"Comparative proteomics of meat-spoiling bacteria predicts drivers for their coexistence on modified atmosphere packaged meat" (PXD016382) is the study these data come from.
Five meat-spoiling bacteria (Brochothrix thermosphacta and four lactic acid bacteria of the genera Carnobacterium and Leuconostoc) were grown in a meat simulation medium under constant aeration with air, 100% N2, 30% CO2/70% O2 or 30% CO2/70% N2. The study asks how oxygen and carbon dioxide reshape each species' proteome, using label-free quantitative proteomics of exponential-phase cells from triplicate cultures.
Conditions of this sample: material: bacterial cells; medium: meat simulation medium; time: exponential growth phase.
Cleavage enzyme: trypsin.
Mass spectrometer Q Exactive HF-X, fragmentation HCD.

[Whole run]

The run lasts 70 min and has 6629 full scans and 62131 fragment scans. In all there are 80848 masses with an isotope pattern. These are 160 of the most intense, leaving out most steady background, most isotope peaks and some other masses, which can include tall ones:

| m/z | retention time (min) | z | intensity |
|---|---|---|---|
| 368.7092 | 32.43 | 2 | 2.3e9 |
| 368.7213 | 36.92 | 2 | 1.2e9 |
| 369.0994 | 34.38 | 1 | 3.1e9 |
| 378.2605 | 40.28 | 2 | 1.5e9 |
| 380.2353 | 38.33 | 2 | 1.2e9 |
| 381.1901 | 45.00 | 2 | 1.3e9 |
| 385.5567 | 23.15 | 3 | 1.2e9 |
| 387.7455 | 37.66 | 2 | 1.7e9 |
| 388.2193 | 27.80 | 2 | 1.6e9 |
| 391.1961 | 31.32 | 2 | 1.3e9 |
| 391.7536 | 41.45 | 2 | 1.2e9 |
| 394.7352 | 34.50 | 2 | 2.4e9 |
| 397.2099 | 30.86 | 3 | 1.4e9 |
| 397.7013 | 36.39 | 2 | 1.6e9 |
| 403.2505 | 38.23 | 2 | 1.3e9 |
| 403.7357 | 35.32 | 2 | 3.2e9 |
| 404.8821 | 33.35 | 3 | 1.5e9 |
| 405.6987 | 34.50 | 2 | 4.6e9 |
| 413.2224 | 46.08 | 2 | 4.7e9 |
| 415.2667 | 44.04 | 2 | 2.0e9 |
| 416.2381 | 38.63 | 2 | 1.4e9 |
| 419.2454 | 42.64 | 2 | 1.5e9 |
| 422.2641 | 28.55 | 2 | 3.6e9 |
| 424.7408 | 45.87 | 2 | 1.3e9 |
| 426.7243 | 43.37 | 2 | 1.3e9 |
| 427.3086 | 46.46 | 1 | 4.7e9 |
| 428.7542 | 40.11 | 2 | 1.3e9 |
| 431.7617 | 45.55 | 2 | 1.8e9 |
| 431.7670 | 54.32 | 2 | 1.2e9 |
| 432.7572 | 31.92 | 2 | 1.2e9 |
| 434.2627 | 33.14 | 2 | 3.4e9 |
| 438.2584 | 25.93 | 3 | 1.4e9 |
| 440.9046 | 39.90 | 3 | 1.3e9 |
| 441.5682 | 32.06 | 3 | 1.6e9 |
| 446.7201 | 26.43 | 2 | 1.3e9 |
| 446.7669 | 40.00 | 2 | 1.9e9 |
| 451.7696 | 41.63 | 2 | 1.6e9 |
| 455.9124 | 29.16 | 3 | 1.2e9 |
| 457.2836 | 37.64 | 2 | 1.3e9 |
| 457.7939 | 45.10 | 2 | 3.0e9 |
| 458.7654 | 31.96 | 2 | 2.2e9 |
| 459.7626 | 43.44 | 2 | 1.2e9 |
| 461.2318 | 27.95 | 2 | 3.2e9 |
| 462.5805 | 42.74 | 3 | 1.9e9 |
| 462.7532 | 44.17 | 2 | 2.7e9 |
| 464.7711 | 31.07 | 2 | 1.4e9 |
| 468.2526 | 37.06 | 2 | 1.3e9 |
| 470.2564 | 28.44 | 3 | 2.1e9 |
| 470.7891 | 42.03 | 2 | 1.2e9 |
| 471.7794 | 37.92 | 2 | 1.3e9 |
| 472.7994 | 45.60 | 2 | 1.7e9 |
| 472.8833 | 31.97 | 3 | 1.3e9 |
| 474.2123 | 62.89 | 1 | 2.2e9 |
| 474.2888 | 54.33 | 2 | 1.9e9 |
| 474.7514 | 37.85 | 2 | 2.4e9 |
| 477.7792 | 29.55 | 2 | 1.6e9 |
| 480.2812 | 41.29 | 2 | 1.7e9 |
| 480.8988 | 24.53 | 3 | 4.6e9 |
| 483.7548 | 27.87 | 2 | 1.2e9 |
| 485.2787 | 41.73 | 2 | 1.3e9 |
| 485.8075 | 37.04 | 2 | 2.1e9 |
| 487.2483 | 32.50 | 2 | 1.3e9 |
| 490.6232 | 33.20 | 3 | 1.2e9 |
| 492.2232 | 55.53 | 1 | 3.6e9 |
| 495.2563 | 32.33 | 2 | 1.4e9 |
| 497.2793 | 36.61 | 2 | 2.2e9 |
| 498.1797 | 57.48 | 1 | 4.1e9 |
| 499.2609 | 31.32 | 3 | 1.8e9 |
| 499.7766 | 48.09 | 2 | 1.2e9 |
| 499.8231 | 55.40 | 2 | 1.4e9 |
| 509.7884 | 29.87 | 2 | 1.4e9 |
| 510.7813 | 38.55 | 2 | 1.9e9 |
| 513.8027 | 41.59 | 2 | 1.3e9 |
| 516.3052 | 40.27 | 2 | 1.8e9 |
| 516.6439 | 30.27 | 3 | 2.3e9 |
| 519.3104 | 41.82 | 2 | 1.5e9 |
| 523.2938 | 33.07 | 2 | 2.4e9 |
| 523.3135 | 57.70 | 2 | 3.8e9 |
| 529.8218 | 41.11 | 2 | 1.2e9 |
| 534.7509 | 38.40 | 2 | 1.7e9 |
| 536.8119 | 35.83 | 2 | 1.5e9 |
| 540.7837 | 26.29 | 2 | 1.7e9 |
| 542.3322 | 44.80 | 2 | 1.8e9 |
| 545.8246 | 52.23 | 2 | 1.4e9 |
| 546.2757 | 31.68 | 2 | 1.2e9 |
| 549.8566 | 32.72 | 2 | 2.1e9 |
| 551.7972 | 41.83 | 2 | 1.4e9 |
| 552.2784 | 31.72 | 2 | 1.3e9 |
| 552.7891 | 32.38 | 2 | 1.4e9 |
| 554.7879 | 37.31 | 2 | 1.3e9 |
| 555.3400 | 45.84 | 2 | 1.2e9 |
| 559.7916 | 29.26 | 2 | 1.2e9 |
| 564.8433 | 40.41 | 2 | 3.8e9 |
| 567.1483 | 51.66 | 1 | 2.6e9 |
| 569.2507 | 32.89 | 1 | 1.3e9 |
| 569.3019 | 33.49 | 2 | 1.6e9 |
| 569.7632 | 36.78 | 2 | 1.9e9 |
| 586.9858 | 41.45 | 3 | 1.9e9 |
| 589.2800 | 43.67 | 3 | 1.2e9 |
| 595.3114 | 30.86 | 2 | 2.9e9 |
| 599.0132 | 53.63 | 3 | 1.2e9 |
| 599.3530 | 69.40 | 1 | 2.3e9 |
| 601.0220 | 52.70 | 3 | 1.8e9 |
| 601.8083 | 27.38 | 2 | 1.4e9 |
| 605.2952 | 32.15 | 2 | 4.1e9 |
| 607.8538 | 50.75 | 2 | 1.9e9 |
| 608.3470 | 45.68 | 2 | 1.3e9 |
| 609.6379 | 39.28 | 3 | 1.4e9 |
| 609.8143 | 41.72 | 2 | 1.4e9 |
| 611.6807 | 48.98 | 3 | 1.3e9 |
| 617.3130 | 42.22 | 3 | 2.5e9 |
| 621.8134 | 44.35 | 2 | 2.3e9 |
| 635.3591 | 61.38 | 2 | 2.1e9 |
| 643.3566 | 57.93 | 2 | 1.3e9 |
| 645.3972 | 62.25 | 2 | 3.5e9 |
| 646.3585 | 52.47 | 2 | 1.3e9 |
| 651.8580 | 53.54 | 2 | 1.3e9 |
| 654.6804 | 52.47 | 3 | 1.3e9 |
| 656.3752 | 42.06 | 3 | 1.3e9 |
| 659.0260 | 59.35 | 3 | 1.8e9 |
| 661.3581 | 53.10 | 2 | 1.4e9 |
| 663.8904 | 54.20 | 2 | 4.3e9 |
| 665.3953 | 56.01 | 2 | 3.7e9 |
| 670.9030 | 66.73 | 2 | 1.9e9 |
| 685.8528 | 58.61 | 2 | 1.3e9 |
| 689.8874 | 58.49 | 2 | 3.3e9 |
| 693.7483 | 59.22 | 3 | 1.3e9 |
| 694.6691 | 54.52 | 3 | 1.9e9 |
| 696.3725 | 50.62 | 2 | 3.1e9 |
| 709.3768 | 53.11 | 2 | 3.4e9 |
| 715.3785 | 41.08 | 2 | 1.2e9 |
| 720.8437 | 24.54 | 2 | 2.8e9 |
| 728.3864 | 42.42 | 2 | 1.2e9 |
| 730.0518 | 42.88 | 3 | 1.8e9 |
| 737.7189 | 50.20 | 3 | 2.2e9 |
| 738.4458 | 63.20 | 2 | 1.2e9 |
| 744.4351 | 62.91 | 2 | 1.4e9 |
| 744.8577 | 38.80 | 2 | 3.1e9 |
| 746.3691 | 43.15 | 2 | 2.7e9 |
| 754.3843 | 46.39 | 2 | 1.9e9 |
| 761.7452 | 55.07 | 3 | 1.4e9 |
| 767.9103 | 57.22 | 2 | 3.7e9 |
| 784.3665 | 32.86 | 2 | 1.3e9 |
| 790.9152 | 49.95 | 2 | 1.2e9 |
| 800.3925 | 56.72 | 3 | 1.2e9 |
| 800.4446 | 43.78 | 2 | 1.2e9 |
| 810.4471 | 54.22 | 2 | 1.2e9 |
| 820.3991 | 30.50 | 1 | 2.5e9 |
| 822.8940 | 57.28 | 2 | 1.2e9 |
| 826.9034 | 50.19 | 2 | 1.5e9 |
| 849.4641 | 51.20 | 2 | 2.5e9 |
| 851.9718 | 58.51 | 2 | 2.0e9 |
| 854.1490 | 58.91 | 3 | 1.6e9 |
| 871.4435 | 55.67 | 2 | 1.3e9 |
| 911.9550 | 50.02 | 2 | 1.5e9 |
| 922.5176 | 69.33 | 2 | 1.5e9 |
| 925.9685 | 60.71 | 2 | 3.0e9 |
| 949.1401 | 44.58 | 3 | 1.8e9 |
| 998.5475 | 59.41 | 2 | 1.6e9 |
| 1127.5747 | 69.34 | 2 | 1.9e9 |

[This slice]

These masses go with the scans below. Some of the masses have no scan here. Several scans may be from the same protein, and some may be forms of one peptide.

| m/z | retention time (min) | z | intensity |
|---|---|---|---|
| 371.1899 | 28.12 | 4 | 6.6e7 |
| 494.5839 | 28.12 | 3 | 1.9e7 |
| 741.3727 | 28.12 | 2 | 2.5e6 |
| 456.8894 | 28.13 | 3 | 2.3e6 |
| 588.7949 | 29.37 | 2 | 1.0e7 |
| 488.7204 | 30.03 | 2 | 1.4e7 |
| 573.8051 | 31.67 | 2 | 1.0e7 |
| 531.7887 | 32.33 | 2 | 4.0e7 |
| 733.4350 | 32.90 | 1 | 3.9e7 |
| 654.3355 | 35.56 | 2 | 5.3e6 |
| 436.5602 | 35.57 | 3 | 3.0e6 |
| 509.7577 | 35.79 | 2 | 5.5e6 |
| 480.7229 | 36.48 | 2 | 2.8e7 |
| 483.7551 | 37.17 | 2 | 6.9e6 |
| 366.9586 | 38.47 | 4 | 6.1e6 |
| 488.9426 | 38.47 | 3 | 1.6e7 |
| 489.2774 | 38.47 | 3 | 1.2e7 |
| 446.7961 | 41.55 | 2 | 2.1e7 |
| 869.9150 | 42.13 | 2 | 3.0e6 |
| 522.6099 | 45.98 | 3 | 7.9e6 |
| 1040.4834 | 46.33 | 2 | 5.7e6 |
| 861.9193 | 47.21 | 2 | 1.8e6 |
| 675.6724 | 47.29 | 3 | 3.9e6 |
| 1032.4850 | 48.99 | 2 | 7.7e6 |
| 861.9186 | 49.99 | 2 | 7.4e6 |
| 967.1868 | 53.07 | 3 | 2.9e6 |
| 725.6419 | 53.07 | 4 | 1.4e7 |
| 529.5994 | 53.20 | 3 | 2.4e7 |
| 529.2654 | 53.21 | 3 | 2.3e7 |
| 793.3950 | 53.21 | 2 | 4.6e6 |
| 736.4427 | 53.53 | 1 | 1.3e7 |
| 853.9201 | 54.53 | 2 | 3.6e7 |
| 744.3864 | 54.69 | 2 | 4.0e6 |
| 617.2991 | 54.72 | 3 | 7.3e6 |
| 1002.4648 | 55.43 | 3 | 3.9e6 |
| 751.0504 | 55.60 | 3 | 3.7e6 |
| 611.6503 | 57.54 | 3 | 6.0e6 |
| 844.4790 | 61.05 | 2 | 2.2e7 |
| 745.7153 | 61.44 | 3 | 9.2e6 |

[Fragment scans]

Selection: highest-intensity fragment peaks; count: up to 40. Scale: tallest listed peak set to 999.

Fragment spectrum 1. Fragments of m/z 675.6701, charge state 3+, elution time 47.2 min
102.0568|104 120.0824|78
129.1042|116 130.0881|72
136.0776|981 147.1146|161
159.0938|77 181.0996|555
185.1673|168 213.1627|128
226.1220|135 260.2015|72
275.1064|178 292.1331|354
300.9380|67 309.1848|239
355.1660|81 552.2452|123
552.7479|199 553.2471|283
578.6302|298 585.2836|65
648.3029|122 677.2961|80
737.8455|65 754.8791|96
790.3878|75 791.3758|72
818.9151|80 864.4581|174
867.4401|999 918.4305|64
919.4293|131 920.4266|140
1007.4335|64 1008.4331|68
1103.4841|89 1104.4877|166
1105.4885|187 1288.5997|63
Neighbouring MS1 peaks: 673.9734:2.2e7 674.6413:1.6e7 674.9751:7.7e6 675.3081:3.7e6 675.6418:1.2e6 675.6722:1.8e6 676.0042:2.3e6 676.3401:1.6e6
Annotated peaks:
867.4401	y6
136.0776	immonium Y
292.1331	b2
578.6302	y14+++
275.1064	b2-NH3
147.1146	y1
226.1220	internal-QP
129.1042	y1-H2O
102.0568	immonium E
754.8791	y12++
355.1660	internal-PQE
818.9151	y13++
159.0938	immonium W
130.0881	y1-NH3
260.2015	y2
Leading candidate: YQPQEVEAGRYEEWLK (90%)
From: Valine--tRNA ligase (valS, A0AAW9KDL0)

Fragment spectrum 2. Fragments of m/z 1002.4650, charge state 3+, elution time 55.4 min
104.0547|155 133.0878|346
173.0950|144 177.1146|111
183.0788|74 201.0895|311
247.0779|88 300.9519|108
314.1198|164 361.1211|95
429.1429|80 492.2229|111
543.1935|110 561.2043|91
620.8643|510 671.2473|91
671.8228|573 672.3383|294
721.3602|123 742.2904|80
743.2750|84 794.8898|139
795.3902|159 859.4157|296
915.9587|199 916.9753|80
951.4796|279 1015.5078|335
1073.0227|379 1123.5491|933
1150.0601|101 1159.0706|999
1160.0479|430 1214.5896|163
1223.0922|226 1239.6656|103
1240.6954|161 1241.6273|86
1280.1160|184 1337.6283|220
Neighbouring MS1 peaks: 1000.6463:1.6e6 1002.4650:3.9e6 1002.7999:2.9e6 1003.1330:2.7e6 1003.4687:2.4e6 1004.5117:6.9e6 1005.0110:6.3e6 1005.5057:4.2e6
Annotated peaks:
1159.0706	y19++
1123.5491	y18++
671.8228	y10++
1073.0227	y17++
1015.5078	y16++
201.0895	b2
859.4157	y13++
951.4796	y15++
1223.0922	y20++
1337.6283	y22++
915.9587	y14++
1280.1160	y21++
314.1198	b3-H2O
1214.5896	y20-NH3++
795.3902	y12++ iso1
104.0547	immonium M
173.0950	a2
794.8898	y12++
721.3602	y11++
543.1935	b5-H2O
1150.0601	y19-H2O++
361.1211	internal-MDN
671.2473	b6-H2O
561.2043	b5
247.0779	internal-MD
743.2750	b7-NH3
742.2904	b7-H2O
183.0788	b2-H2O
Leading candidate: EAMDNQATDQAIEFVPERFETNYMR (99%)
From: Valine--tRNA ligase (valS, A0AAW9KDL0)

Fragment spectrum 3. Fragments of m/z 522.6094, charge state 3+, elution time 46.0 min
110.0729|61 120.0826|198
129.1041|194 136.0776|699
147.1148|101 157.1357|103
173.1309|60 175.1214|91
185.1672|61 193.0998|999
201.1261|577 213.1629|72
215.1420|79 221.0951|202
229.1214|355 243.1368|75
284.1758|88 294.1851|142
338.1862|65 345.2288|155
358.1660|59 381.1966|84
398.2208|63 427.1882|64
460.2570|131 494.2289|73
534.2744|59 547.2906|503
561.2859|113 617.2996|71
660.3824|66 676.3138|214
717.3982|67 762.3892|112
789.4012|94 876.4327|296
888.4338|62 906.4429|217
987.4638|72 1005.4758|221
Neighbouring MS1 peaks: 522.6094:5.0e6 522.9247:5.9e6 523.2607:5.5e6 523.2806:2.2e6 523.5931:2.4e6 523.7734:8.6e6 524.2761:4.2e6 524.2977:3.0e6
Annotated peaks:
547.2906	y5
906.4429	b8
120.0826	immonium F
345.2288	y3
460.2570	y4
762.3892	b6
175.1214	y1
717.3982	y7
660.3824	y6
888.4338	b8-H2O
534.2744	b4
Leading candidate: ERFTLDSGLSDAVR (99%)
From: Valine--tRNA ligase (valS, A0AAW9KDL0)
Probably mixed in: GYIDIESIDYNHK, 3+, precursor 522.92. Ions: y1 147.1148, b2 221.0951, y2 284.1758, y3 398.2208, y4 561.2859, y5 676.3138, y6 789.4012, y7 876.4327, y8 1005.4758

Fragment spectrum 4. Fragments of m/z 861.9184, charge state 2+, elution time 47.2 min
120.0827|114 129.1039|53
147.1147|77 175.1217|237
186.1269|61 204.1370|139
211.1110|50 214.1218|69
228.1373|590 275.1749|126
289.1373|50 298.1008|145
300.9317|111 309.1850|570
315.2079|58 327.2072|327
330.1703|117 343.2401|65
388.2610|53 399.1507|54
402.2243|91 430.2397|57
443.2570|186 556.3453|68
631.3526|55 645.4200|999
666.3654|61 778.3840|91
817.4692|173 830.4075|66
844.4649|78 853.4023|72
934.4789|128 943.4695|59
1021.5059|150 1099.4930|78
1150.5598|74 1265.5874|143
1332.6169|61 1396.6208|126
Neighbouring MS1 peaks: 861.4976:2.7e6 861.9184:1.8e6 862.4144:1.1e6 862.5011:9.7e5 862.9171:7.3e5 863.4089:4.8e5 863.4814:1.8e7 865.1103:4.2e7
Annotated peaks:
228.1373	b2
327.2072	b3
1021.5059	y10
1265.5874	y12
204.1370	y2
934.4789	y9
275.1749	y3
1396.6208	y13
778.3840	y7
147.1147	y1
1150.5598	y11
853.4023	precursor-NH3++
186.1269	y2-H2O
631.3526	y6
129.1039	y1-H2O
388.2610	y4
211.1110	b2-NH3
Leading candidate: INVMDESGVM[Oxidation]NELAGK (99%)
From: Valine--tRNA ligase (valS, A0AAW9KDL0)

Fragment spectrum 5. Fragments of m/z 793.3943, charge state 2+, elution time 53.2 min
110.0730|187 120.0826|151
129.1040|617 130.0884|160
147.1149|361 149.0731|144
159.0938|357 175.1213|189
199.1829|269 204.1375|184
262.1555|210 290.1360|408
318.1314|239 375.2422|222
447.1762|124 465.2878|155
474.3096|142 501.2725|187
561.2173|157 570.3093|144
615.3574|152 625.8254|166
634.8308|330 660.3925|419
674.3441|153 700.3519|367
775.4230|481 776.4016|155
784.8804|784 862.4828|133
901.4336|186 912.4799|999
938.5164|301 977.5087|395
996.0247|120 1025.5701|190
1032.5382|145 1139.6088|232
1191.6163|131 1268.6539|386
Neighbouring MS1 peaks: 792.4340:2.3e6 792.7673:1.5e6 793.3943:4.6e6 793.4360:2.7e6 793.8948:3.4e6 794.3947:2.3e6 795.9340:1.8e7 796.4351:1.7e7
Annotated peaks:
912.4799	y7
784.8804	precursor-NH3++
775.4230	y6
660.3925	y5
290.1360	a2
1268.6539	y10
700.3519	y11++
159.0938	immonium W
634.8308	y10++
318.1314	b2
1139.6088	y9
375.2422	y3
262.1555	y2
1025.5701	y8
175.1213	y1
110.0730	immonium H
625.8254	y10-H2O++
561.2173	b4
570.3093	y9++
474.3096	y4
447.1762	b3
Leading candidate: WMENIHDWVISR (99%)
From: Valine--tRNA ligase (valS, A0AAW9KDL0)

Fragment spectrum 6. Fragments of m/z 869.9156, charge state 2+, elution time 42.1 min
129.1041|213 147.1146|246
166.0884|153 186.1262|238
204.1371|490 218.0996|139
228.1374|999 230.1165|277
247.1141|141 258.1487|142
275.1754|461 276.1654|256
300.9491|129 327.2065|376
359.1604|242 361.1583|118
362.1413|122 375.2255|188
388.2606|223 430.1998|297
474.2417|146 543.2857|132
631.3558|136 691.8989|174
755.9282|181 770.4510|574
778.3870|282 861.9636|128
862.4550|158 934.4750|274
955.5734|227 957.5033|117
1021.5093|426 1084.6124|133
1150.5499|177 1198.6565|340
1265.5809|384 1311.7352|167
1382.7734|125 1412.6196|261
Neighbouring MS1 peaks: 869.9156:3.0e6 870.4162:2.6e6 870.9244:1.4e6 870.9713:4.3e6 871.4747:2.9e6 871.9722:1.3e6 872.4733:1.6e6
Against scan 4, this peptide measures about 15.99 Da heavier. Recurring here: that scan's y3, y4, y6, y7, y9, y10, y11 and y12. Moved by the same mass: scan 4's y13 to 1412.6196.
Annotated peaks:
228.1374	b2
204.1371	y2
275.1754	y3
1021.5093	y10
1265.5809	y12
327.2065	b3
778.3870	y7
934.4750	y9
1412.6196	y13
147.1146	y1
186.1262	y2-H2O
388.2606	y4
129.1041	y1-H2O
1150.5499	y11
474.2417	b4
258.1487	y3-NH3
247.1141	internal-VM[Oxidation]
631.3558	y6
362.1413	internal-VM[Oxidation]D
361.1583	internal-NVM[Oxidation]
Leading candidate: INVM[Oxidation]DESGVM[Oxidation]NELAGK (99%)
From: Valine--tRNA ligase (valS, A0AAW9KDL0)

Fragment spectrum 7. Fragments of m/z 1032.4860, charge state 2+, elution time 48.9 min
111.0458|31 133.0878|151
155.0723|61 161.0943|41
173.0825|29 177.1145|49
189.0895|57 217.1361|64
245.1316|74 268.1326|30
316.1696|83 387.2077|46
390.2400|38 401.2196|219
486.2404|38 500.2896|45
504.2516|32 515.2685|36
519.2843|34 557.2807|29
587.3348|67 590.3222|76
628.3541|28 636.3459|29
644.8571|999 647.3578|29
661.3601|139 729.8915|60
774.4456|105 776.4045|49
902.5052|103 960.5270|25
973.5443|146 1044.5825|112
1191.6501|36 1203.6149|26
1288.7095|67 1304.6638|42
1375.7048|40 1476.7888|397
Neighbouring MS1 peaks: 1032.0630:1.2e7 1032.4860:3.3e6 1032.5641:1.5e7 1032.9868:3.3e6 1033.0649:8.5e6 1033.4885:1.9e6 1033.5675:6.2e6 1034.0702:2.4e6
Annotated peaks:
401.2196	y3
776.4045	y6
500.2896	y4
1304.6638	y11
1375.7048	y12
647.3578	y5
1203.6149	y10
960.5270	y8
Leading candidate: EAMDNQATDQAIEFVPER (90%)
From: Valine--tRNA ligase (valS, A0AAW9KDL0)

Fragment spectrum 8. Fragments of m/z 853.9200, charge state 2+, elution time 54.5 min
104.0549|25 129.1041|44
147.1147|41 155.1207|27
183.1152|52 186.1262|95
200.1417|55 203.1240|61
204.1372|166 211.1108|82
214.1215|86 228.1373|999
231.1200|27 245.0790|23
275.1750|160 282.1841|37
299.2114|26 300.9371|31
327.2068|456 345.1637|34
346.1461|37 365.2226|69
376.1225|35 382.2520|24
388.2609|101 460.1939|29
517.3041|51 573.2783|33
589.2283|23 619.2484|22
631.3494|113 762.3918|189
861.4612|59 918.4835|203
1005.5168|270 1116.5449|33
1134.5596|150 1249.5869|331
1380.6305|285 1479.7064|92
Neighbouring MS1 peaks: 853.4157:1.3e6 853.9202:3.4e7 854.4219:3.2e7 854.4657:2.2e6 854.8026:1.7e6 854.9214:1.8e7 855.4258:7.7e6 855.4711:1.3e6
Compared with scan 4, this peptide measures about 16.00 Da lighter. Shared peaks include that scan's b2, b3, y1, y2, y3, y4 and y6. Moved by the same mass: that scan's y7 to 762.3918, y9 to 918.4835, y10 to 1005.5168, y11 to 1134.5596, y12 to 1249.5869.
Annotated peaks:
228.1373	b2
327.2068	b3
1249.5869	y12
1380.6305	y13
1005.5168	y10
918.4835	y9
762.3918	y7
204.1372	y2
275.1750	y3
1134.5596	y11
631.3494	y6
388.2609	y4
186.1262	y2-H2O
1479.7064	y14
214.1215	internal-NV
211.1108	b2-NH3
203.1240	internal-VM-CO
861.4612	y8
200.1417	a2
517.3041	y5
129.1041	y1-H2O
147.1147	y1
346.1461	internal-VMD
376.1225	internal-MDE
345.1637	internal-NVM
573.2783	b5
1116.5449	y11-H2O
460.1939	internal-NVMD
231.1200	internal-VM
299.2114	a3
104.0549	immonium M
245.0790	internal-DE
Leading candidate: INVMDESGVMNELAGK (99%)
From: Valine--tRNA ligase (valS, A0AAW9KDL0)

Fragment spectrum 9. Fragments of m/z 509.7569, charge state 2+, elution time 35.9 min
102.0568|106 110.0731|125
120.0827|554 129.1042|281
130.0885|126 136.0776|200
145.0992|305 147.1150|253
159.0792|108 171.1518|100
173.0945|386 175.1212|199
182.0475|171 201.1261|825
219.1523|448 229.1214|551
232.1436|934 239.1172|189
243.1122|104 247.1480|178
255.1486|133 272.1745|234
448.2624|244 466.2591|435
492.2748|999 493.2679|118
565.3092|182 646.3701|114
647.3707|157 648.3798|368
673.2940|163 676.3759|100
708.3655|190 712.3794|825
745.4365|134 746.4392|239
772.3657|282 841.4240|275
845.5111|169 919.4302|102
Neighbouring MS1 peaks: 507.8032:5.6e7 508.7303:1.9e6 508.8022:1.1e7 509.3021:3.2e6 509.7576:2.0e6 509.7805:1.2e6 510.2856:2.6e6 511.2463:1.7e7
Annotated peaks:
120.0827	immonium F
219.1523	a2
772.3657	y6
129.1042	y1-H2O
147.1150	y1
136.0776	immonium Y
708.3655	y6-CH4SO
247.1480	b2
673.2940	y5
130.0885	y1-NH3
102.0568	immonium E
919.4302	y7
Leading candidate: VFVSM[Oxidation]YEK (99%)
From: Valine--tRNA ligase (valS, A0AAW9KDL0)

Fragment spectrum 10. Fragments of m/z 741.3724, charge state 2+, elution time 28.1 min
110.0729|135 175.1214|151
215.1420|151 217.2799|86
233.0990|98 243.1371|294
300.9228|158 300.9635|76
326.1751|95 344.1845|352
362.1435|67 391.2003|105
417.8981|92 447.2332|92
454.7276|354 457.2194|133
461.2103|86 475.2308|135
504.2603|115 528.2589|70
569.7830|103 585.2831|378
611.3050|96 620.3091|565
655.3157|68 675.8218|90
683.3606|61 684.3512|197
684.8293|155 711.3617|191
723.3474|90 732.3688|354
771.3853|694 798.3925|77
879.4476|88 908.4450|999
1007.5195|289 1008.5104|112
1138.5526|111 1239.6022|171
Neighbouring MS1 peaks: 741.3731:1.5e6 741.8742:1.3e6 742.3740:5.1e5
Annotated peaks:
908.4450	y8
771.3853	y7
620.3091	y11++
585.2831	y5
732.3688	precursor-H2O++
454.7276	y8++
344.1845	b3
243.1371	b2
1007.5195	y9
684.3512	y6
711.3617	b6
1239.6022	y11
684.8293	y12++
215.1420	a2
175.1214	y1
110.0729	immonium H
475.2308	b4
457.2194	b4-H2O
504.2603	y9++
1138.5526	y10
391.2003	y3
569.7830	y10++
233.0990	internal-TM
611.3050	y11-H2O++
326.1751	b3-H2O
447.2332	a4
675.8218	y12-H2O++
879.4476	b8-H2O
461.2103	internal-ETMV
798.3925	b7
528.2589	y4
362.1435	internal-ETM
683.3606	a6
Leading candidate: IETMVHSVGHSER (99%)
From: Valine--tRNA ligase (valS, A0AAW9KDL0)

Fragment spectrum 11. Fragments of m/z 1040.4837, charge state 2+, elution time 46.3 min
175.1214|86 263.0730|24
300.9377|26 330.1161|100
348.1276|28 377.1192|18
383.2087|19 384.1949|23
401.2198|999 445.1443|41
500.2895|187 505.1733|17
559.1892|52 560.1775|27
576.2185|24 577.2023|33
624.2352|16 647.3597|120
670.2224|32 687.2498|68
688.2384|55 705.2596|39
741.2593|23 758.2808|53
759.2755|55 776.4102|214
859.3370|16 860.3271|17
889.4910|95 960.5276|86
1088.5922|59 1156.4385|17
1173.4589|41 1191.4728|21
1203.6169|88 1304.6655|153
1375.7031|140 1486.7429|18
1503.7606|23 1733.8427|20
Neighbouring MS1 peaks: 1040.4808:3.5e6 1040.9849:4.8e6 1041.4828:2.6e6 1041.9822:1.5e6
Compared with scan 7, this peptide measures about 16.00 Da heavier. Shared peaks include scan 7's y3, y4, y5, y6, y8, y10, y11 and y12.
Annotated peaks:
401.2198	y3
776.4102	y6
500.2895	y4
1304.6655	y11
1375.7031	y12
647.3597	y5
330.1161	b3-H2O
889.4910	y7
1203.6169	y10
960.5276	y8
175.1214	y1
687.2498	b6-H2O
1088.5922	y9
688.2384	b6-NH3
759.2755	b7-NH3
758.2808	b7-H2O
559.1892	b5-H2O
445.1443	b4-H2O
1173.4589	b11-H2O
705.2596	b6
577.2023	b5
348.1276	b3
560.1775	b5-NH3
263.0730	internal-M[Oxidation]D
384.1949	y3-NH3
1503.7606	y13
1191.4728	b11
383.2087	y3-H2O
1486.7429	y13-NH3
377.1192	internal-M[Oxidation]DN
860.3271	b8-NH3
859.3370	b8-H2O
Leading candidate: EAM[Oxidation]DNQATDQAIEFVPER (99%)
From: Valine--tRNA ligase (valS, A0AAW9KDL0)

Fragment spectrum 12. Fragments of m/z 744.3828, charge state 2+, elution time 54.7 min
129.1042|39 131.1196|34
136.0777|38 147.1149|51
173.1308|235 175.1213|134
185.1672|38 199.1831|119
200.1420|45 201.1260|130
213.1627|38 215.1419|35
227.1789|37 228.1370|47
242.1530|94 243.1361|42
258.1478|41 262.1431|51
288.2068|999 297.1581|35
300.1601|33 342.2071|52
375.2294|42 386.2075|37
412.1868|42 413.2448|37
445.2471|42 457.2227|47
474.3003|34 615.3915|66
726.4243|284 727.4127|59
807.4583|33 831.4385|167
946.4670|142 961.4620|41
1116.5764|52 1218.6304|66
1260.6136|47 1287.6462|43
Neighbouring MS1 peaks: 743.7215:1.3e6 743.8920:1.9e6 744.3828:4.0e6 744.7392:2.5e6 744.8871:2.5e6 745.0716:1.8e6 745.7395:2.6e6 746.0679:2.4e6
Annotated peaks:
173.1308	a2
831.4385	y7
946.4670	y8
201.1260	b2
1116.5764	y10
147.1149	y1
262.1431	y2
1287.6462	y12
412.1868	b5-NH3
375.2294	y3
258.1478	b3
129.1042	y1-H2O
474.3003	y4
Leading candidate: SLGNGIDPMEVIDK (99%)
From: Valine--tRNA ligase (valS, A0AAW9KDL0)
Probably mixed in: LIDALEDLDDVQK, 2+, precursor 743.89. Ions: b2 227.1789, b3 342.2071, b4 413.2448, y8 961.4620, y11 1260.6136

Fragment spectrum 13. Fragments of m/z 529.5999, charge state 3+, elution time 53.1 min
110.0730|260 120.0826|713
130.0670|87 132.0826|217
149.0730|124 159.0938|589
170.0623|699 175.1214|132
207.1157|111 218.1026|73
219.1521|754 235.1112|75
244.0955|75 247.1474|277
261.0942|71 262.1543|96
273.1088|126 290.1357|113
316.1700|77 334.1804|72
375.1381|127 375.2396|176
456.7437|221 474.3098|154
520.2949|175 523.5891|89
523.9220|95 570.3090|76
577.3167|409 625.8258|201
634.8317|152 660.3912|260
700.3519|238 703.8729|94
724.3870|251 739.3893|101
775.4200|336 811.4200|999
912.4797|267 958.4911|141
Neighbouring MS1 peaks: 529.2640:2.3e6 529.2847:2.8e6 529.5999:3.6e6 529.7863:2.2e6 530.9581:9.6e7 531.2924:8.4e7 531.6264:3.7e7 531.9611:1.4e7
Annotated peaks:
159.0938	immonium W
775.4200	y6
912.4797	y7
660.3912	y5
110.0730	immonium H
700.3519	y11++
456.7437	y7++
625.8258	y10-H2O++
375.2396	y3
474.3098	y4
634.8317	y10++
175.1214	y1
375.1381	internal-MEN
290.1357	a2
262.1543	y2
523.9220	precursor-NH3+++ iso1
523.5891	precursor-NH3+++
570.3090	y9++
Leading candidate: WMENIHDWVISR as its M+1 isotope (99%)
From: Valine--tRNA ligase (valS, A0AAW9KDL0)

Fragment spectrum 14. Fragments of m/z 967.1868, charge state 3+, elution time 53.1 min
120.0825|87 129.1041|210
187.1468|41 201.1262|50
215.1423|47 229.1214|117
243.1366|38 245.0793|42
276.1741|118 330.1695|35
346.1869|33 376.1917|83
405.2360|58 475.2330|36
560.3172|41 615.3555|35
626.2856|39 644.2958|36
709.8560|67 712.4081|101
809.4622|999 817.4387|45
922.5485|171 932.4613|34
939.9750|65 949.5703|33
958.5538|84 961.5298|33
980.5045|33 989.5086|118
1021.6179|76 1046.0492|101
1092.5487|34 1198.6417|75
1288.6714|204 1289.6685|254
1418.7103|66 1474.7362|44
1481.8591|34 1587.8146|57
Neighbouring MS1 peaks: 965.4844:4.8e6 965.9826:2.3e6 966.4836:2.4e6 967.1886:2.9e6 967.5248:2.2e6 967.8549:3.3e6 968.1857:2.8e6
Annotated peaks:
809.4622	y8
1289.6685	b23-NH3++
129.1041	y1-H2O
922.5485	y9
989.5086	b17++
276.1741	internal-FK
229.1214	b2
1046.0492	b18++
712.4081	y7
120.0825	immonium F
376.1917	b3
1021.6179	y10
1198.6417	y22++
709.8560	b12++
1418.7103	b12
939.9750	b16++
405.2360	y8++
201.1262	a2
245.0793	internal-ED
560.3172	internal-PYSIV
615.3555	y6
1481.8591	y14
980.5045	b17-H2O++
Leading candidate: DLFKPSEDQTKEPYSIVIPPPNVTGK (90%)
From: Valine--tRNA ligase (valS, A0AAW9KDL0)
Probably mixed in: TLDEGQPVEFEIVEGNR, 2+, precursor 966.48. Ions: b2 215.1423, b3 330.1695, y3 346.1869, y4 475.2330, b6 644.2958, y9 1092.5487, y11 1288.6714

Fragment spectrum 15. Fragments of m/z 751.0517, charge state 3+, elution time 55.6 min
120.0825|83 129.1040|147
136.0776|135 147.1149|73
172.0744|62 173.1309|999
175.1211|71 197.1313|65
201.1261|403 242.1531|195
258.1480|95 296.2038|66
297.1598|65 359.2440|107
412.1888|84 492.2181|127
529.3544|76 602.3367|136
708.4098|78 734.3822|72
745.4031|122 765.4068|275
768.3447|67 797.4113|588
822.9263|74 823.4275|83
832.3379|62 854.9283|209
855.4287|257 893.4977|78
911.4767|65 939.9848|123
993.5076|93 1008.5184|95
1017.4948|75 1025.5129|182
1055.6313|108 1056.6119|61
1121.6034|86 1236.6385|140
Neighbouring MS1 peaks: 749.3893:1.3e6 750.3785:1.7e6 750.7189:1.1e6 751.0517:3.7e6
Annotated peaks:
173.1309	a2
797.4113	y14++
201.1261	b2
765.4068	y7
855.4287	y15++ iso1
854.9283	y15++
1025.5129	y19++
602.3367	y6
136.0776	immonium Y
939.9848	y17++
359.2440	y3
258.1480	b3
1008.5184	y9
993.5076	y19-CH4SO++
1121.6034	y10
412.1888	b5-NH3
823.4275	y15-CH4SO++ iso1
893.4977	y8
822.9263	y15-CH4SO++
734.3822	b14-H2O++
175.1211	y1
911.4767	y16++
172.0744	internal-GN
Leading candidate: SLGNGIDPM[Oxidation]EVIDKYGADALR as its M+1 isotope (98%)
From: Valine--tRNA ligase (valS, A0AAW9KDL0)

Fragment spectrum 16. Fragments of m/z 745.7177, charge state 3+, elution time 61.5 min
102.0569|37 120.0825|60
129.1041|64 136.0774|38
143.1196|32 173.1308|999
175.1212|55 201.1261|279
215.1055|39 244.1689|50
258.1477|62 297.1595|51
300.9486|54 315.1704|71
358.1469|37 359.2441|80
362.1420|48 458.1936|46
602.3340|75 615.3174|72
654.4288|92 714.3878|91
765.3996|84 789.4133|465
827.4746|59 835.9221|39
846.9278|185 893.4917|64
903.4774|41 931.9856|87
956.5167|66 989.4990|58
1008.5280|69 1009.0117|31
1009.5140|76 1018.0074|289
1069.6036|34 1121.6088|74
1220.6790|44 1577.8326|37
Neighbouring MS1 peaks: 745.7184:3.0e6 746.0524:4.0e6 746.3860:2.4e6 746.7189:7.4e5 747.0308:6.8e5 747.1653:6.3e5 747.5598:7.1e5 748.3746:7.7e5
Annotated peaks:
173.1308	a2
789.4133	y14++
1018.0074	y19++
201.1261	b2
846.9278	y15++
931.9856	y17++
765.3996	y7
359.2441	y3
602.3340	y6
1121.6088	y10
1008.5280	y9
893.4917	y8
258.1477	b3
989.4990	y18++
175.1212	y1
1220.6790	y11
903.4774	y16++
136.0774	immonium Y
358.1469	internal-PME
1577.8326	y14
102.0569	immonium E
Leading candidate: SLGN[Deamidated]GIDPMEVIDKYGADALR (99%)
From: Valine--tRNA ligase (valS, A0AAW9KDL0)

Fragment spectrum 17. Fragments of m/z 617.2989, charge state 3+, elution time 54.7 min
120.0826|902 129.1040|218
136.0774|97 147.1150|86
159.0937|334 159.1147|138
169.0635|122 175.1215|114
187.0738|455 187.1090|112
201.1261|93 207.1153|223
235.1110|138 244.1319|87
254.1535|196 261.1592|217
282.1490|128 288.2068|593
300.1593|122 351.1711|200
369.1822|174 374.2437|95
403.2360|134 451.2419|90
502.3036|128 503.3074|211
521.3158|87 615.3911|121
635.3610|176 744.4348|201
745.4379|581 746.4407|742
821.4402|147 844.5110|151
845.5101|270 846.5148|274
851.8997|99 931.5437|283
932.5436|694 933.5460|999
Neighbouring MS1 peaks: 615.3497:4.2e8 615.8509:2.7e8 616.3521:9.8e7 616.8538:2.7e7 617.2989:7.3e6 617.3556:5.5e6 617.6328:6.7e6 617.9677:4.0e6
Annotated peaks:
120.0826	immonium F
159.0937	immonium W
207.1153	a2
129.1040	y1-H2O
261.1592	y2
503.3074	y4-H2O
635.3610	y5
821.4402	y6
235.1110	b2
136.0774	immonium Y
374.2437	y3
521.3158	y4
244.1319	y2-NH3
147.1150	y1
Leading candidate: FSYDKMDAAWNFINK (99%)
From: Valine--tRNA ligase (valS, A0AAW9KDL0)

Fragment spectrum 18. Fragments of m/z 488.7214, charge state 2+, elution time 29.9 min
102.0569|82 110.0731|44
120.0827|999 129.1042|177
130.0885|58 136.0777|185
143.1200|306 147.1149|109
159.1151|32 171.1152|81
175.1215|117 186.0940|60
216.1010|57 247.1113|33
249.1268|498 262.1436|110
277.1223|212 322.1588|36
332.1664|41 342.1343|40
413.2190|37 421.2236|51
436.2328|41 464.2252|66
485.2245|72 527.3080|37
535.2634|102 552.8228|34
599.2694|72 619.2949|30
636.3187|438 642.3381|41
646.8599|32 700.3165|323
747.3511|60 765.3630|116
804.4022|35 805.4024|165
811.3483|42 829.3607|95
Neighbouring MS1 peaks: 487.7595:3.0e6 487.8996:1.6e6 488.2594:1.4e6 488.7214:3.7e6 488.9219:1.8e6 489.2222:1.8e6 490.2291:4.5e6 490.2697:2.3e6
Annotated peaks:
120.0827	immonium F
249.1268	a2
636.3187	y5-CH4SO
700.3165	y5
277.1223	b2
136.0777	immonium Y
175.1215	y1
765.3630	y6-CH4SO
829.3607	y6
102.0569	immonium E
485.2245	y3
599.2694	y4
216.1010	internal-TN
421.2236	y3-CH4SO
811.3483	y6-H2O
322.1588	y2
Leading candidate: FETNYM[Oxidation]R (98%)
From: Valine--tRNA ligase (valS, A0AAW9KDL0)

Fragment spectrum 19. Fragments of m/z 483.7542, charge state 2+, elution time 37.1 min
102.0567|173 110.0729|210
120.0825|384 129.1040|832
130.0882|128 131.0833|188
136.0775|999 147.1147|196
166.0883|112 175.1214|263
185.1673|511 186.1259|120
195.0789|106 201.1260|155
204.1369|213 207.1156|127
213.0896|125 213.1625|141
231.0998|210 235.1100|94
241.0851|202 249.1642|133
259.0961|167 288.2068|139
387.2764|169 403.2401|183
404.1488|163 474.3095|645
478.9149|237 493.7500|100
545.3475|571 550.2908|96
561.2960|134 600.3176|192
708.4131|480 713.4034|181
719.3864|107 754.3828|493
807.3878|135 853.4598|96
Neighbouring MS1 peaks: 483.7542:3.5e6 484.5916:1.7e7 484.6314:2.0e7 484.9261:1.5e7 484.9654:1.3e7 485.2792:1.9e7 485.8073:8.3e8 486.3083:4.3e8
Annotated peaks:
136.0775	immonium Y
474.3095	y4
545.3475	y5
185.1673	internal-VI-CO
708.4131	y6
175.1214	y1
231.0998	a2
241.0851	b2-H2O
102.0567	a1
387.2764	y3
259.0961	b2
404.1488	b3-H2O
213.1625	internal-VI
288.2068	y2
207.1156	internal-YA-CO
235.1100	internal-YA
Leading candidate: EEYASVIR (99%)
From: Valine--tRNA ligase (valS, A0AAW9KDL0)

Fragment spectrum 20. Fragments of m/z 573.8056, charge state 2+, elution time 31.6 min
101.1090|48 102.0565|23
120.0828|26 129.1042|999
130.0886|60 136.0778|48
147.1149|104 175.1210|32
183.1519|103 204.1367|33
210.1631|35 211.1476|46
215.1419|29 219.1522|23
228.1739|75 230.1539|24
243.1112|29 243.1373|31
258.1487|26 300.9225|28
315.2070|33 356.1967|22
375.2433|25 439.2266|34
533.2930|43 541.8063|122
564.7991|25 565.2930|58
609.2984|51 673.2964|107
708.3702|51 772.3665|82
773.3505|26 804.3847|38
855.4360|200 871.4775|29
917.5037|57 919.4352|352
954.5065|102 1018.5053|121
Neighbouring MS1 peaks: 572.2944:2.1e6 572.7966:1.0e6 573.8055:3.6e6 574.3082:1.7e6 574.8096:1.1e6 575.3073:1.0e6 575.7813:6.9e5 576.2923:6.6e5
Against scan 9, the neutral mass is about 128.10 Da heavier. Shared peaks include that scan's y1, y5, y6 and y7. Shifted by that mass: that scan's b2 to 375.2433 (b3 here).
Annotated peaks:
129.1042	y1-H2O
919.4352	y7
855.4360	y7-CH4SO
541.8063	precursor-CH4SO++
1018.5053	y8
673.2964	y5
147.1149	y1
954.5065	y8-CH4SO
772.3665	y6
228.1739	b2
130.0886	y1-NH3
565.2930	precursor-NH3++
708.3702	y6-CH4SO
609.2984	y5-CH4SO
136.0778	immonium Y
101.1090	a1
211.1476	b2-NH3
210.1631	b2-H2O
439.2266	y3
258.1487	y2-H2O
120.0828	immonium F
375.2433	b3
564.7991	precursor-H2O++
102.0565	immonium E
Leading candidate: KVFVSM[Oxidation]YEK (99%)
From: Valine--tRNA ligase (valS, A0AAW9KDL0)

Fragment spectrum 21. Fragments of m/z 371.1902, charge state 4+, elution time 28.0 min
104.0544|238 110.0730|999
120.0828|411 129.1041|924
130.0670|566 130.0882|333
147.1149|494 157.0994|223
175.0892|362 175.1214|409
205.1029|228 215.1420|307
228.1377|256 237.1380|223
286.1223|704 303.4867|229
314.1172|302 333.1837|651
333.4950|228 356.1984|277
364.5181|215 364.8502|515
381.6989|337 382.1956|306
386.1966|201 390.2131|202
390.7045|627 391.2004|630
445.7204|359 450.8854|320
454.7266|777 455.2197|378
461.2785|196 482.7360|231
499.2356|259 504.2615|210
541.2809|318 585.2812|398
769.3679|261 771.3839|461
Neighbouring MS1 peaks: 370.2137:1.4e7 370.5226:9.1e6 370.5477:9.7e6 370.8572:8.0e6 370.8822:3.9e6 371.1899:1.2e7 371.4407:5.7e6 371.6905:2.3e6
The same neutral mass as scan 10, at another charge and at about the same time. Recurring here: scan 10's y1, y3, y5, y7, y8++ and y9++.
Annotated peaks:
110.0730	immonium H
454.7266	y8++
391.2004	y3
771.3839	y7
175.1214	y1
585.2812	y5
445.7204	y8-H2O++
215.1420	a2
104.0544	immonium M
303.4867	y8+++
364.5181	b10+++
504.2615	y9++
386.1966	y7++
Leading candidate: IETMVHSVGHSER (99%)
From: Valine--tRNA ligase (valS, A0AAW9KDL0)

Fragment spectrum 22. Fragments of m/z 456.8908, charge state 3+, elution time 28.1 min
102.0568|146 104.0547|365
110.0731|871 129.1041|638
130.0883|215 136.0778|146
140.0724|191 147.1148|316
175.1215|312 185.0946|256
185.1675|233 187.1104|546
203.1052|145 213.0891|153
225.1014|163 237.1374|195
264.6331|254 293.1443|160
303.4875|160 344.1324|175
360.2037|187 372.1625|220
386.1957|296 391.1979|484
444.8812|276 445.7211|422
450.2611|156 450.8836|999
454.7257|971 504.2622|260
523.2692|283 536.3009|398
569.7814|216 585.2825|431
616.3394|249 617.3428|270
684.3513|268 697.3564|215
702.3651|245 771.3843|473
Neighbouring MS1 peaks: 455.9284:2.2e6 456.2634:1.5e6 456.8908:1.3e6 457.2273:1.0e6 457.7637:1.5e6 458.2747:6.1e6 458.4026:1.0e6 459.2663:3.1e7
Compared with scan 10, this peptide measures about 113.08 Da lighter. The two peak together, so the shorter may have broken off the longer in the ion source. Shared peaks include that scan's y1, y3, y5, y6, y7, y8++, y9++ and y10++.
Annotated peaks:
450.8836	precursor-H2O+++
454.7257	y8++
110.0731	immonium H
187.1104	internal-SV
391.1979	y3
771.3843	y7
585.2825	y5
445.7211	y8-H2O++
104.0547	immonium M
175.1215	y1
386.1957	y7++
684.3513	y6
504.2622	y9++
264.6331	y4++
569.7814	y10++
237.1374	internal-VH
344.1324	b3-H2O
225.1014	internal-HS
293.1443	y5++
213.0891	b2-H2O
102.0568	a1
203.1052	a2
Leading candidate: ETMVHSVGHSER (99%)
From: Valine--tRNA ligase (valS, A0AAW9KDL0)

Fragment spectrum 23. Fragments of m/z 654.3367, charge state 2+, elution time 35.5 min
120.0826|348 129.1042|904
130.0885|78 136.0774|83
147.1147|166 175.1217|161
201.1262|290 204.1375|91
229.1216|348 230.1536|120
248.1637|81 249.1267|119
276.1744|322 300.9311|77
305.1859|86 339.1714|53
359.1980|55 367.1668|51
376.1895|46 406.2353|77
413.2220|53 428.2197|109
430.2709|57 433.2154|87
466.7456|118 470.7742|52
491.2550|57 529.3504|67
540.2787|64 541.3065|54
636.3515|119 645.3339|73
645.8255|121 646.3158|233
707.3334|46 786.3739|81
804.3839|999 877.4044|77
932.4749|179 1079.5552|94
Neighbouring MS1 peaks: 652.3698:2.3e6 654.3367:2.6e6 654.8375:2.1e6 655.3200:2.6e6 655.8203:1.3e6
Annotated peaks:
804.3839	y7
129.1042	y1-H2O
229.1216	b2
120.0826	immonium F
276.1744	internal-FK
201.1262	a2
932.4749	y8
147.1147	y1
645.8255	precursor-NH3++
230.1536	y2-H2O
466.7456	y8++
1079.5552	y9
786.3739	y7-H2O
248.1637	y2
130.0885	y1-NH3
645.3339	precursor-H2O++
540.2787	y9++
491.2550	y4
359.1980	y3-NH3
376.1895	b3
707.3334	y6
Leading candidate: DLFKPSEDQTK (99%)
From: Valine--tRNA ligase (valS, A0AAW9KDL0)

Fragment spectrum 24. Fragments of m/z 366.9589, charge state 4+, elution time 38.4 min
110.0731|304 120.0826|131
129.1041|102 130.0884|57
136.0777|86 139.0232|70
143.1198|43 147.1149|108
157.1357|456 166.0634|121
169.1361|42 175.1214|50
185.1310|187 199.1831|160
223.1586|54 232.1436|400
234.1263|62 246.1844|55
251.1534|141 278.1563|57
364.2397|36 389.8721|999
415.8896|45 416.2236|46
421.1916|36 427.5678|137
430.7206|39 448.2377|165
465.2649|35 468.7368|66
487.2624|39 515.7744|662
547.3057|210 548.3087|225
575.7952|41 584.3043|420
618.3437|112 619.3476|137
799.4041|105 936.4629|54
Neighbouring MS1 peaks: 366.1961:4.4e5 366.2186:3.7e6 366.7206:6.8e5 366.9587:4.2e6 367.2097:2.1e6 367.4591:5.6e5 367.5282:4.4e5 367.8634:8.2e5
Annotated peaks:
389.8721	y10+++
515.7744	y9++
157.1357	a2
584.3043	y10++
232.1436	y2
110.0731	immonium H
185.1310	b2
251.1534	internal-IH
427.5678	y11+++
223.1586	internal-IH-CO
175.1214	y1
575.7952	y10-NH3++
430.7206	y7++
487.2624	y8++
364.2397	internal-LIH
465.2649	y12+++
Leading candidate: ALIHGLIRDEDGR (99%)
From: Valine--tRNA ligase (valS, A0AAW9KDL0)

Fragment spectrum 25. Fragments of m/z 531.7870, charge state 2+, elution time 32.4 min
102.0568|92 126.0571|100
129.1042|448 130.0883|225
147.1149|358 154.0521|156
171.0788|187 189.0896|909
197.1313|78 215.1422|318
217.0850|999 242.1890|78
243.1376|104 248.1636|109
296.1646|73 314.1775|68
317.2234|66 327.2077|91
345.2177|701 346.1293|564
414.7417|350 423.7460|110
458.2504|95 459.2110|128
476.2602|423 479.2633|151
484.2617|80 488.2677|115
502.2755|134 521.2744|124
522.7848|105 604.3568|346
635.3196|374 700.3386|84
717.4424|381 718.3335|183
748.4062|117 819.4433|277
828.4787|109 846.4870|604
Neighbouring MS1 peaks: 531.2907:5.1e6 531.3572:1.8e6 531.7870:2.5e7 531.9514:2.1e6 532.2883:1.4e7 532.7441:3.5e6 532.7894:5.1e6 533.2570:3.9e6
Annotated peaks:
217.0850	b2
189.0896	a2
345.2177	y3
846.4870	y7
346.1293	b3
129.1042	y1-H2O
476.2602	y4
717.4424	y6
147.1149	y1
414.7417	y7-H2O++
604.3568	y5
215.1422	internal-EL-CO
130.0883	y1-NH3
479.2633	y8-H2O++
502.2755	internal-ELKM
459.2110	b4
488.2677	y8++
423.7460	y7++
248.1636	y2
828.4787	y7-H2O
522.7848	precursor-H2O++
243.1376	internal-EL
458.2504	y4-H2O
102.0568	immonium E
327.2077	y3-H2O
700.3386	b6-H2O
242.1890	internal-LK
Leading candidate: SEELKMPTK (99%)
From: Valine--tRNA ligase (valS, A0AAW9KDL0)

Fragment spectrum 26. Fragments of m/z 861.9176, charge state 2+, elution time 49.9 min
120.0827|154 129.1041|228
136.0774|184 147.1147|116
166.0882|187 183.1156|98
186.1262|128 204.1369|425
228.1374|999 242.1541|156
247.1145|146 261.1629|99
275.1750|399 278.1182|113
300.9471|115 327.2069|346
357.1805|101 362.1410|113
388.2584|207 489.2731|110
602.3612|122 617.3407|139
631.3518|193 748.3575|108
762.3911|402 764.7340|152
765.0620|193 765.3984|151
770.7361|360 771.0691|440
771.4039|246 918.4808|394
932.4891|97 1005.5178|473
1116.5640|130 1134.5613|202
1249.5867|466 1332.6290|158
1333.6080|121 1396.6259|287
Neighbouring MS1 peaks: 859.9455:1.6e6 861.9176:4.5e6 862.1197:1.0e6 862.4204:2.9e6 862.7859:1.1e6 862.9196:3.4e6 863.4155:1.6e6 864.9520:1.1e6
Same precursor as scan 4, but 3 min later. A modification may sit on another residue here, which would move the fragments between the two sites. The peaks in common include that scan's b2, b3, y1, y2, y3, y4, y6 and y13.
Annotated peaks:
228.1374	b2
1005.5178	y10
1249.5867	y12
204.1369	y2
762.3911	y7
275.1750	y3
918.4808	y9
327.2069	b3
1396.6259	y13
129.1041	y1-H2O
388.2584	y4
1134.5613	y11
631.3518	y6
1332.6290	y13-CH4SO
242.1541	internal-LAG
247.1145	internal-VM[Oxidation]
186.1262	y2-H2O
147.1147	y1
362.1410	internal-VM[Oxidation]D
748.3575	y14++
357.1805	internal-NEL
Leading candidate: INVM[Oxidation]DESGVMNELAGK (99%)
From: Valine--tRNA ligase (valS, A0AAW9KDL0)

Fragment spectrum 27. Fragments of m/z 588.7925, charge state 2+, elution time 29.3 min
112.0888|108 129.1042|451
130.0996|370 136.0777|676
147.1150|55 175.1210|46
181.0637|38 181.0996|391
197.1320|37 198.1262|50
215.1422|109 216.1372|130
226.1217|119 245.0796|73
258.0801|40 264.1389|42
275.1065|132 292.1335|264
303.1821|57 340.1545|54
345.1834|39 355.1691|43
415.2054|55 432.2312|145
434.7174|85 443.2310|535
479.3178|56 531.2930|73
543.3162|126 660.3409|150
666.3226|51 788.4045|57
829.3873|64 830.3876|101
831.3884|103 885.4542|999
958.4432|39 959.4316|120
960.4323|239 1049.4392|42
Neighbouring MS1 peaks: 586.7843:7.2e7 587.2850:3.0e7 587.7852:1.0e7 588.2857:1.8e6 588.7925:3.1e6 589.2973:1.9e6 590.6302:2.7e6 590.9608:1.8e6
Annotated peaks:
885.4542	y8
136.0777	immonium Y
443.2310	y8++
292.1335	b2
660.3409	y6
275.1065	b2-NH3
226.1217	internal-QP
112.0888	immonium R-NH3
434.7174	y8-NH3++
531.2930	y5
303.1821	y3
788.4045	y7
198.1262	internal-QP-CO
175.1210	y1
355.1691	internal-PQE
264.1389	a2
Leading candidate: YQPQEVEAGR (99%)
From: Valine--tRNA ligase (valS, A0AAW9KDL0)

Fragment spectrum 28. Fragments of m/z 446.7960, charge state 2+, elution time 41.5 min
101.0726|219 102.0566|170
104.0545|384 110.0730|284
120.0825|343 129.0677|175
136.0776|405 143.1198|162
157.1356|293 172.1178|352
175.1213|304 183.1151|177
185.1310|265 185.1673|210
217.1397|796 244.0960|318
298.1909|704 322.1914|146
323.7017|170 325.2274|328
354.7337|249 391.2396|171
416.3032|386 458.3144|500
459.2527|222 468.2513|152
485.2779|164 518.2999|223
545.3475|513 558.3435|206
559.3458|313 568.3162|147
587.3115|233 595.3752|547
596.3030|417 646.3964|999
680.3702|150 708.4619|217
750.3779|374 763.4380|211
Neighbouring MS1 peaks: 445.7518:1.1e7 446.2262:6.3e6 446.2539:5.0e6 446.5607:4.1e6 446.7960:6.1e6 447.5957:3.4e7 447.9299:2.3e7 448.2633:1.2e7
Against scan 24, this peptide measures about 572.23 Da lighter. Recurring here: scan 24's b2 and y1. Shifted by that mass, divided by the ion's charge: that scan's y10++ to 298.1909 (y5++ here).
Annotated peaks:
298.1909	y5++
595.3752	y5
458.3144	y4
175.1213	y1
157.1356	a2
110.0730	immonium H
185.1310	b2
354.7337	y6++
708.4619	y6
Leading candidate: ALIHGLIR (98%)
From: Valine--tRNA ligase (valS, A0AAW9KDL0)

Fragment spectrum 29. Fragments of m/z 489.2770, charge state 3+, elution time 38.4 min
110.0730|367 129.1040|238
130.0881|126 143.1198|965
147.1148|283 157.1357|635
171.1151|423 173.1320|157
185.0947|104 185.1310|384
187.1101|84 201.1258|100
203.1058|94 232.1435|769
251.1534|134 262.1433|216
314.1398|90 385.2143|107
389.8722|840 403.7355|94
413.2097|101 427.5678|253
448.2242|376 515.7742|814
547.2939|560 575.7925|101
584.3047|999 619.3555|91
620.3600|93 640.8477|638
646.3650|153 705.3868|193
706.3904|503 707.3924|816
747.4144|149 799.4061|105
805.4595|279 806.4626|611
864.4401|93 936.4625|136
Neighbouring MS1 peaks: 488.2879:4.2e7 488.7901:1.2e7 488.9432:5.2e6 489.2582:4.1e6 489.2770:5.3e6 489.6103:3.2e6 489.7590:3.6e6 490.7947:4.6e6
Annotated peaks:
584.3047	y10++
389.8722	y10+++
515.7742	y9++
232.1435	y2
640.8477	y11++
157.1357	a2
185.1310	b2
110.0730	immonium H
427.5678	y11+++
575.7925	y10-NH3++
Leading candidate: ALIHGLIRDEDGR as its M+1 isotope (90%)
From: Valine--tRNA ligase (valS, A0AAW9KDL0)

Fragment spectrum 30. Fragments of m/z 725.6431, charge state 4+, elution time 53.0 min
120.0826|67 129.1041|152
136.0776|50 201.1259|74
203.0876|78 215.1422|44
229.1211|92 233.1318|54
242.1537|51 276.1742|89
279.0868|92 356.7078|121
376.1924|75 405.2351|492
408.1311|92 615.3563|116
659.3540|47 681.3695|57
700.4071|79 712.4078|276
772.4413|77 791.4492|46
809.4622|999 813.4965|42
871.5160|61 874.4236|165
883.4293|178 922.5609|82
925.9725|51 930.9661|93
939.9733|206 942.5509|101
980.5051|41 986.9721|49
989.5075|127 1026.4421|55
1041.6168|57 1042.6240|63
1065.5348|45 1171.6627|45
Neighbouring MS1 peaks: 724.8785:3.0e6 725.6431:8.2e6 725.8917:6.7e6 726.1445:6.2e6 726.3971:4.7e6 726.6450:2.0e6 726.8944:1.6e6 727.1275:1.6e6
The same neutral mass as scan 14, at another charge and at about the same time. Recurring here: scan 14's b2, b3, b16++, b17++, y6, y7, y8 and y8++.
Annotated peaks:
809.4622	y8
405.2351	y8++
712.4078	y7
939.9733	b16++
883.4293	b15++
874.4236	b15-H2O++
129.1041	y1-H2O
989.5075	b17++
356.7078	y7++
615.3563	y6
930.9661	b16-H2O++
229.1211	b2
276.1742	internal-FK
376.1924	b3
201.1259	a2
120.0826	immonium F
136.0776	immonium Y
791.4492	y8-H2O
980.5051	b17-H2O++
Leading candidate: DLFKPSEDQTKEPYSIVIPPPNVTGK (90%)
From: Valine--tRNA ligase (valS, A0AAW9KDL0)

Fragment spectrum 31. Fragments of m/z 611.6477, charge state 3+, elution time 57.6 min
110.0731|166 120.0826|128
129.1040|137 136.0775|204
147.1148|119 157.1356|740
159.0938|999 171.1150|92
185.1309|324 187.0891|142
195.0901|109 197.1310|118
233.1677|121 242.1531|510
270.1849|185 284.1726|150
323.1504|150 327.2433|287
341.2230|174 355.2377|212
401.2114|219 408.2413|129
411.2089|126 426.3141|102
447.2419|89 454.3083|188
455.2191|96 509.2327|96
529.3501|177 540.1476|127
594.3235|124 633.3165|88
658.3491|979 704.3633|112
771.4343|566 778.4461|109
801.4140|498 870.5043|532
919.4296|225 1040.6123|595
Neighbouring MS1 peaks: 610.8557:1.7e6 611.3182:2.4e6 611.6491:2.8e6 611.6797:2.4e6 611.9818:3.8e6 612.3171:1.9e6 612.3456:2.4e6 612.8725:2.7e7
Annotated peaks:
159.0938	immonium W
801.4140	y6
919.4296	b7
401.2114	y6++
136.0775	immonium Y
110.0731	immonium H
284.1726	y2
323.1504	internal-GHQ
129.1040	y1-H2O
411.2089	b3
147.1148	y1
197.1310	a2
704.3633	y5
509.2327	internal-WGHQ
447.2419	y3
633.3165	y4
Leading candidate: [Gln->pyro-Glu]-QLWWGHQIPAWYHK (99%)
From: Valine--tRNA ligase (valS, A0AAW9KDL0)

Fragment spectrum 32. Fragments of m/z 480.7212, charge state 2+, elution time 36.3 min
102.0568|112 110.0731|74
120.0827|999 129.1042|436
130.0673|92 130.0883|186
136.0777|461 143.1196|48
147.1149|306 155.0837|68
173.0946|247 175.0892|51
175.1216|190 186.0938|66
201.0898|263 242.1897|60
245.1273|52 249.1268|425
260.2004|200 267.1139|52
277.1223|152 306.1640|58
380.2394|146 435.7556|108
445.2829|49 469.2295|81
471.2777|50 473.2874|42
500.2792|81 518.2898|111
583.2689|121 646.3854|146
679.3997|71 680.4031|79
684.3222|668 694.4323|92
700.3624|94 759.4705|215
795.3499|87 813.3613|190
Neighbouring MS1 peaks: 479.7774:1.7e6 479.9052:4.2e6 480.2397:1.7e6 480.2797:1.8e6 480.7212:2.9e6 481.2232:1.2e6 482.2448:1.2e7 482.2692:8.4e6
Relative to scan 18, the neutral mass is about 16.00 Da lighter. The peaks in common include that scan's b2 and y1. Shifted by that mass: that scan's y2 to 306.1640, y3 to 469.2295, y4 to 583.2689, y5 to 684.3222, y6 to 813.3613.
Annotated peaks:
120.0827	immonium F
684.3222	y5
136.0777	immonium Y
249.1268	a2
813.3613	y6
175.1216	y1
277.1223	b2
583.2689	y4
102.0568	immonium E
795.3499	y6-H2O
469.2295	y3
306.1640	y2
Leading candidate: FETNYMR (98%)
From: Valine--tRNA ligase (valS, A0AAW9KDL0)

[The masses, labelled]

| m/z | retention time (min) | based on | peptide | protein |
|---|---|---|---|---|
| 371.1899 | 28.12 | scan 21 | IETMVHSVGHSER | valS |
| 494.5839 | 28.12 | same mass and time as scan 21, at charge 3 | IETMVHSVGHSER | valS |
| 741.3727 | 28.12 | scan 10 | IETMVHSVGHSER | valS |
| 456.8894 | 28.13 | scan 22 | ETMVHSVGHSER | valS |
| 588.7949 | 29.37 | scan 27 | YQPQEVEAGR | valS |
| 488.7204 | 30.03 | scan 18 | FETNYM[Oxidation]R | valS |
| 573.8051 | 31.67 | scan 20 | KVFVSM[Oxidation]YEK | valS |
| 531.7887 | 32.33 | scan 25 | SEELKMPTK | valS |
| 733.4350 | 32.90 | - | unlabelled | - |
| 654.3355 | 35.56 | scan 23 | DLFKPSEDQTK | valS |
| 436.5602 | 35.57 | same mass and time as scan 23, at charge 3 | DLFKPSEDQTK | valS |
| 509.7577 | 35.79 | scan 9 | VFVSM[Oxidation]YEK | valS |
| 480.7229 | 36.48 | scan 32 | FETNYMR | valS |
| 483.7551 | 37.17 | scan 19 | EEYASVIR | valS |
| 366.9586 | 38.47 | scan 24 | ALIHGLIRDEDGR | valS |
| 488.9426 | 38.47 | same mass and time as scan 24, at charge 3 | ALIHGLIRDEDGR | valS |
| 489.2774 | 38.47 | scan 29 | ALIHGLIRDEDGR as its M+1 isotope | valS |
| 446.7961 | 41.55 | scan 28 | ALIHGLIR | valS |
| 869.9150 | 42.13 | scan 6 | INVM[Oxidation]DESGVM[Oxidation]NELAGK | valS |
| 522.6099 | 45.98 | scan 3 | ERFTLDSGLSDAVR | valS |
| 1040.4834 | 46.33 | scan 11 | EAM[Oxidation]DNQATDQAIEFVPER | valS |
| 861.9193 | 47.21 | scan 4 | INVMDESGVM[Oxidation]NELAGK | valS |
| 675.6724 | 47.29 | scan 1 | YQPQEVEAGRYEEWLK | valS |
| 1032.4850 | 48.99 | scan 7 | EAMDNQATDQAIEFVPER | valS |
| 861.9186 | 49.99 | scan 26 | INVM[Oxidation]DESGVMNELAGK | valS |
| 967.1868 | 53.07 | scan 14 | DLFKPSEDQTKEPYSIVIPPPNVTGK | valS |
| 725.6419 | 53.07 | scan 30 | DLFKPSEDQTKEPYSIVIPPPNVTGK | valS |
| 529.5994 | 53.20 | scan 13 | WMENIHDWVISR as its M+1 isotope | valS |
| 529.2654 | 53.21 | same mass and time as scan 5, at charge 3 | WMENIHDWVISR | valS |
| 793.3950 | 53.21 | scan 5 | WMENIHDWVISR | valS |
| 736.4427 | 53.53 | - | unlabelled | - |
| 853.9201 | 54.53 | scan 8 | INVMDESGVMNELAGK | valS |
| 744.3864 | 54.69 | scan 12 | SLGNGIDPMEVIDK | valS |
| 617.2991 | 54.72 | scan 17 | FSYDKMDAAWNFINK | valS |
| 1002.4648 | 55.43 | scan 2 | EAMDNQATDQAIEFVPERFETNYMR | valS |
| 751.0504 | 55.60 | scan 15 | SLGNGIDPM[Oxidation]EVIDKYGADALR as its M+1 isotope | valS |
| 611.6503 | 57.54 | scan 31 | [Gln->pyro-Glu]-QLWWGHQIPAWYHK | valS |
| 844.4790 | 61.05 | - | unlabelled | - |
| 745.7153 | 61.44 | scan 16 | SLGN[Deamidated]GIDPMEVIDKYGADALR | valS |

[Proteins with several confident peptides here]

- Scans 1, 2, 3, 4, 5, 6, 7, 8, 9, 10, 11, 12, 13, 14, 15, 16, 17, 18, 19, 20, 21, 22, 23, 24, 25, 26, 27, 28, 29, 30, 31 and 32: 22 peptides of Valine--tRNA ligase (valS, A0AAW9KDL0). These scans cover residues 2-26, 28-53, 124-131, 146-168, 297-312, 338-350, 373-423, 511-523, 528-548 and 563-577 of its 881 residues.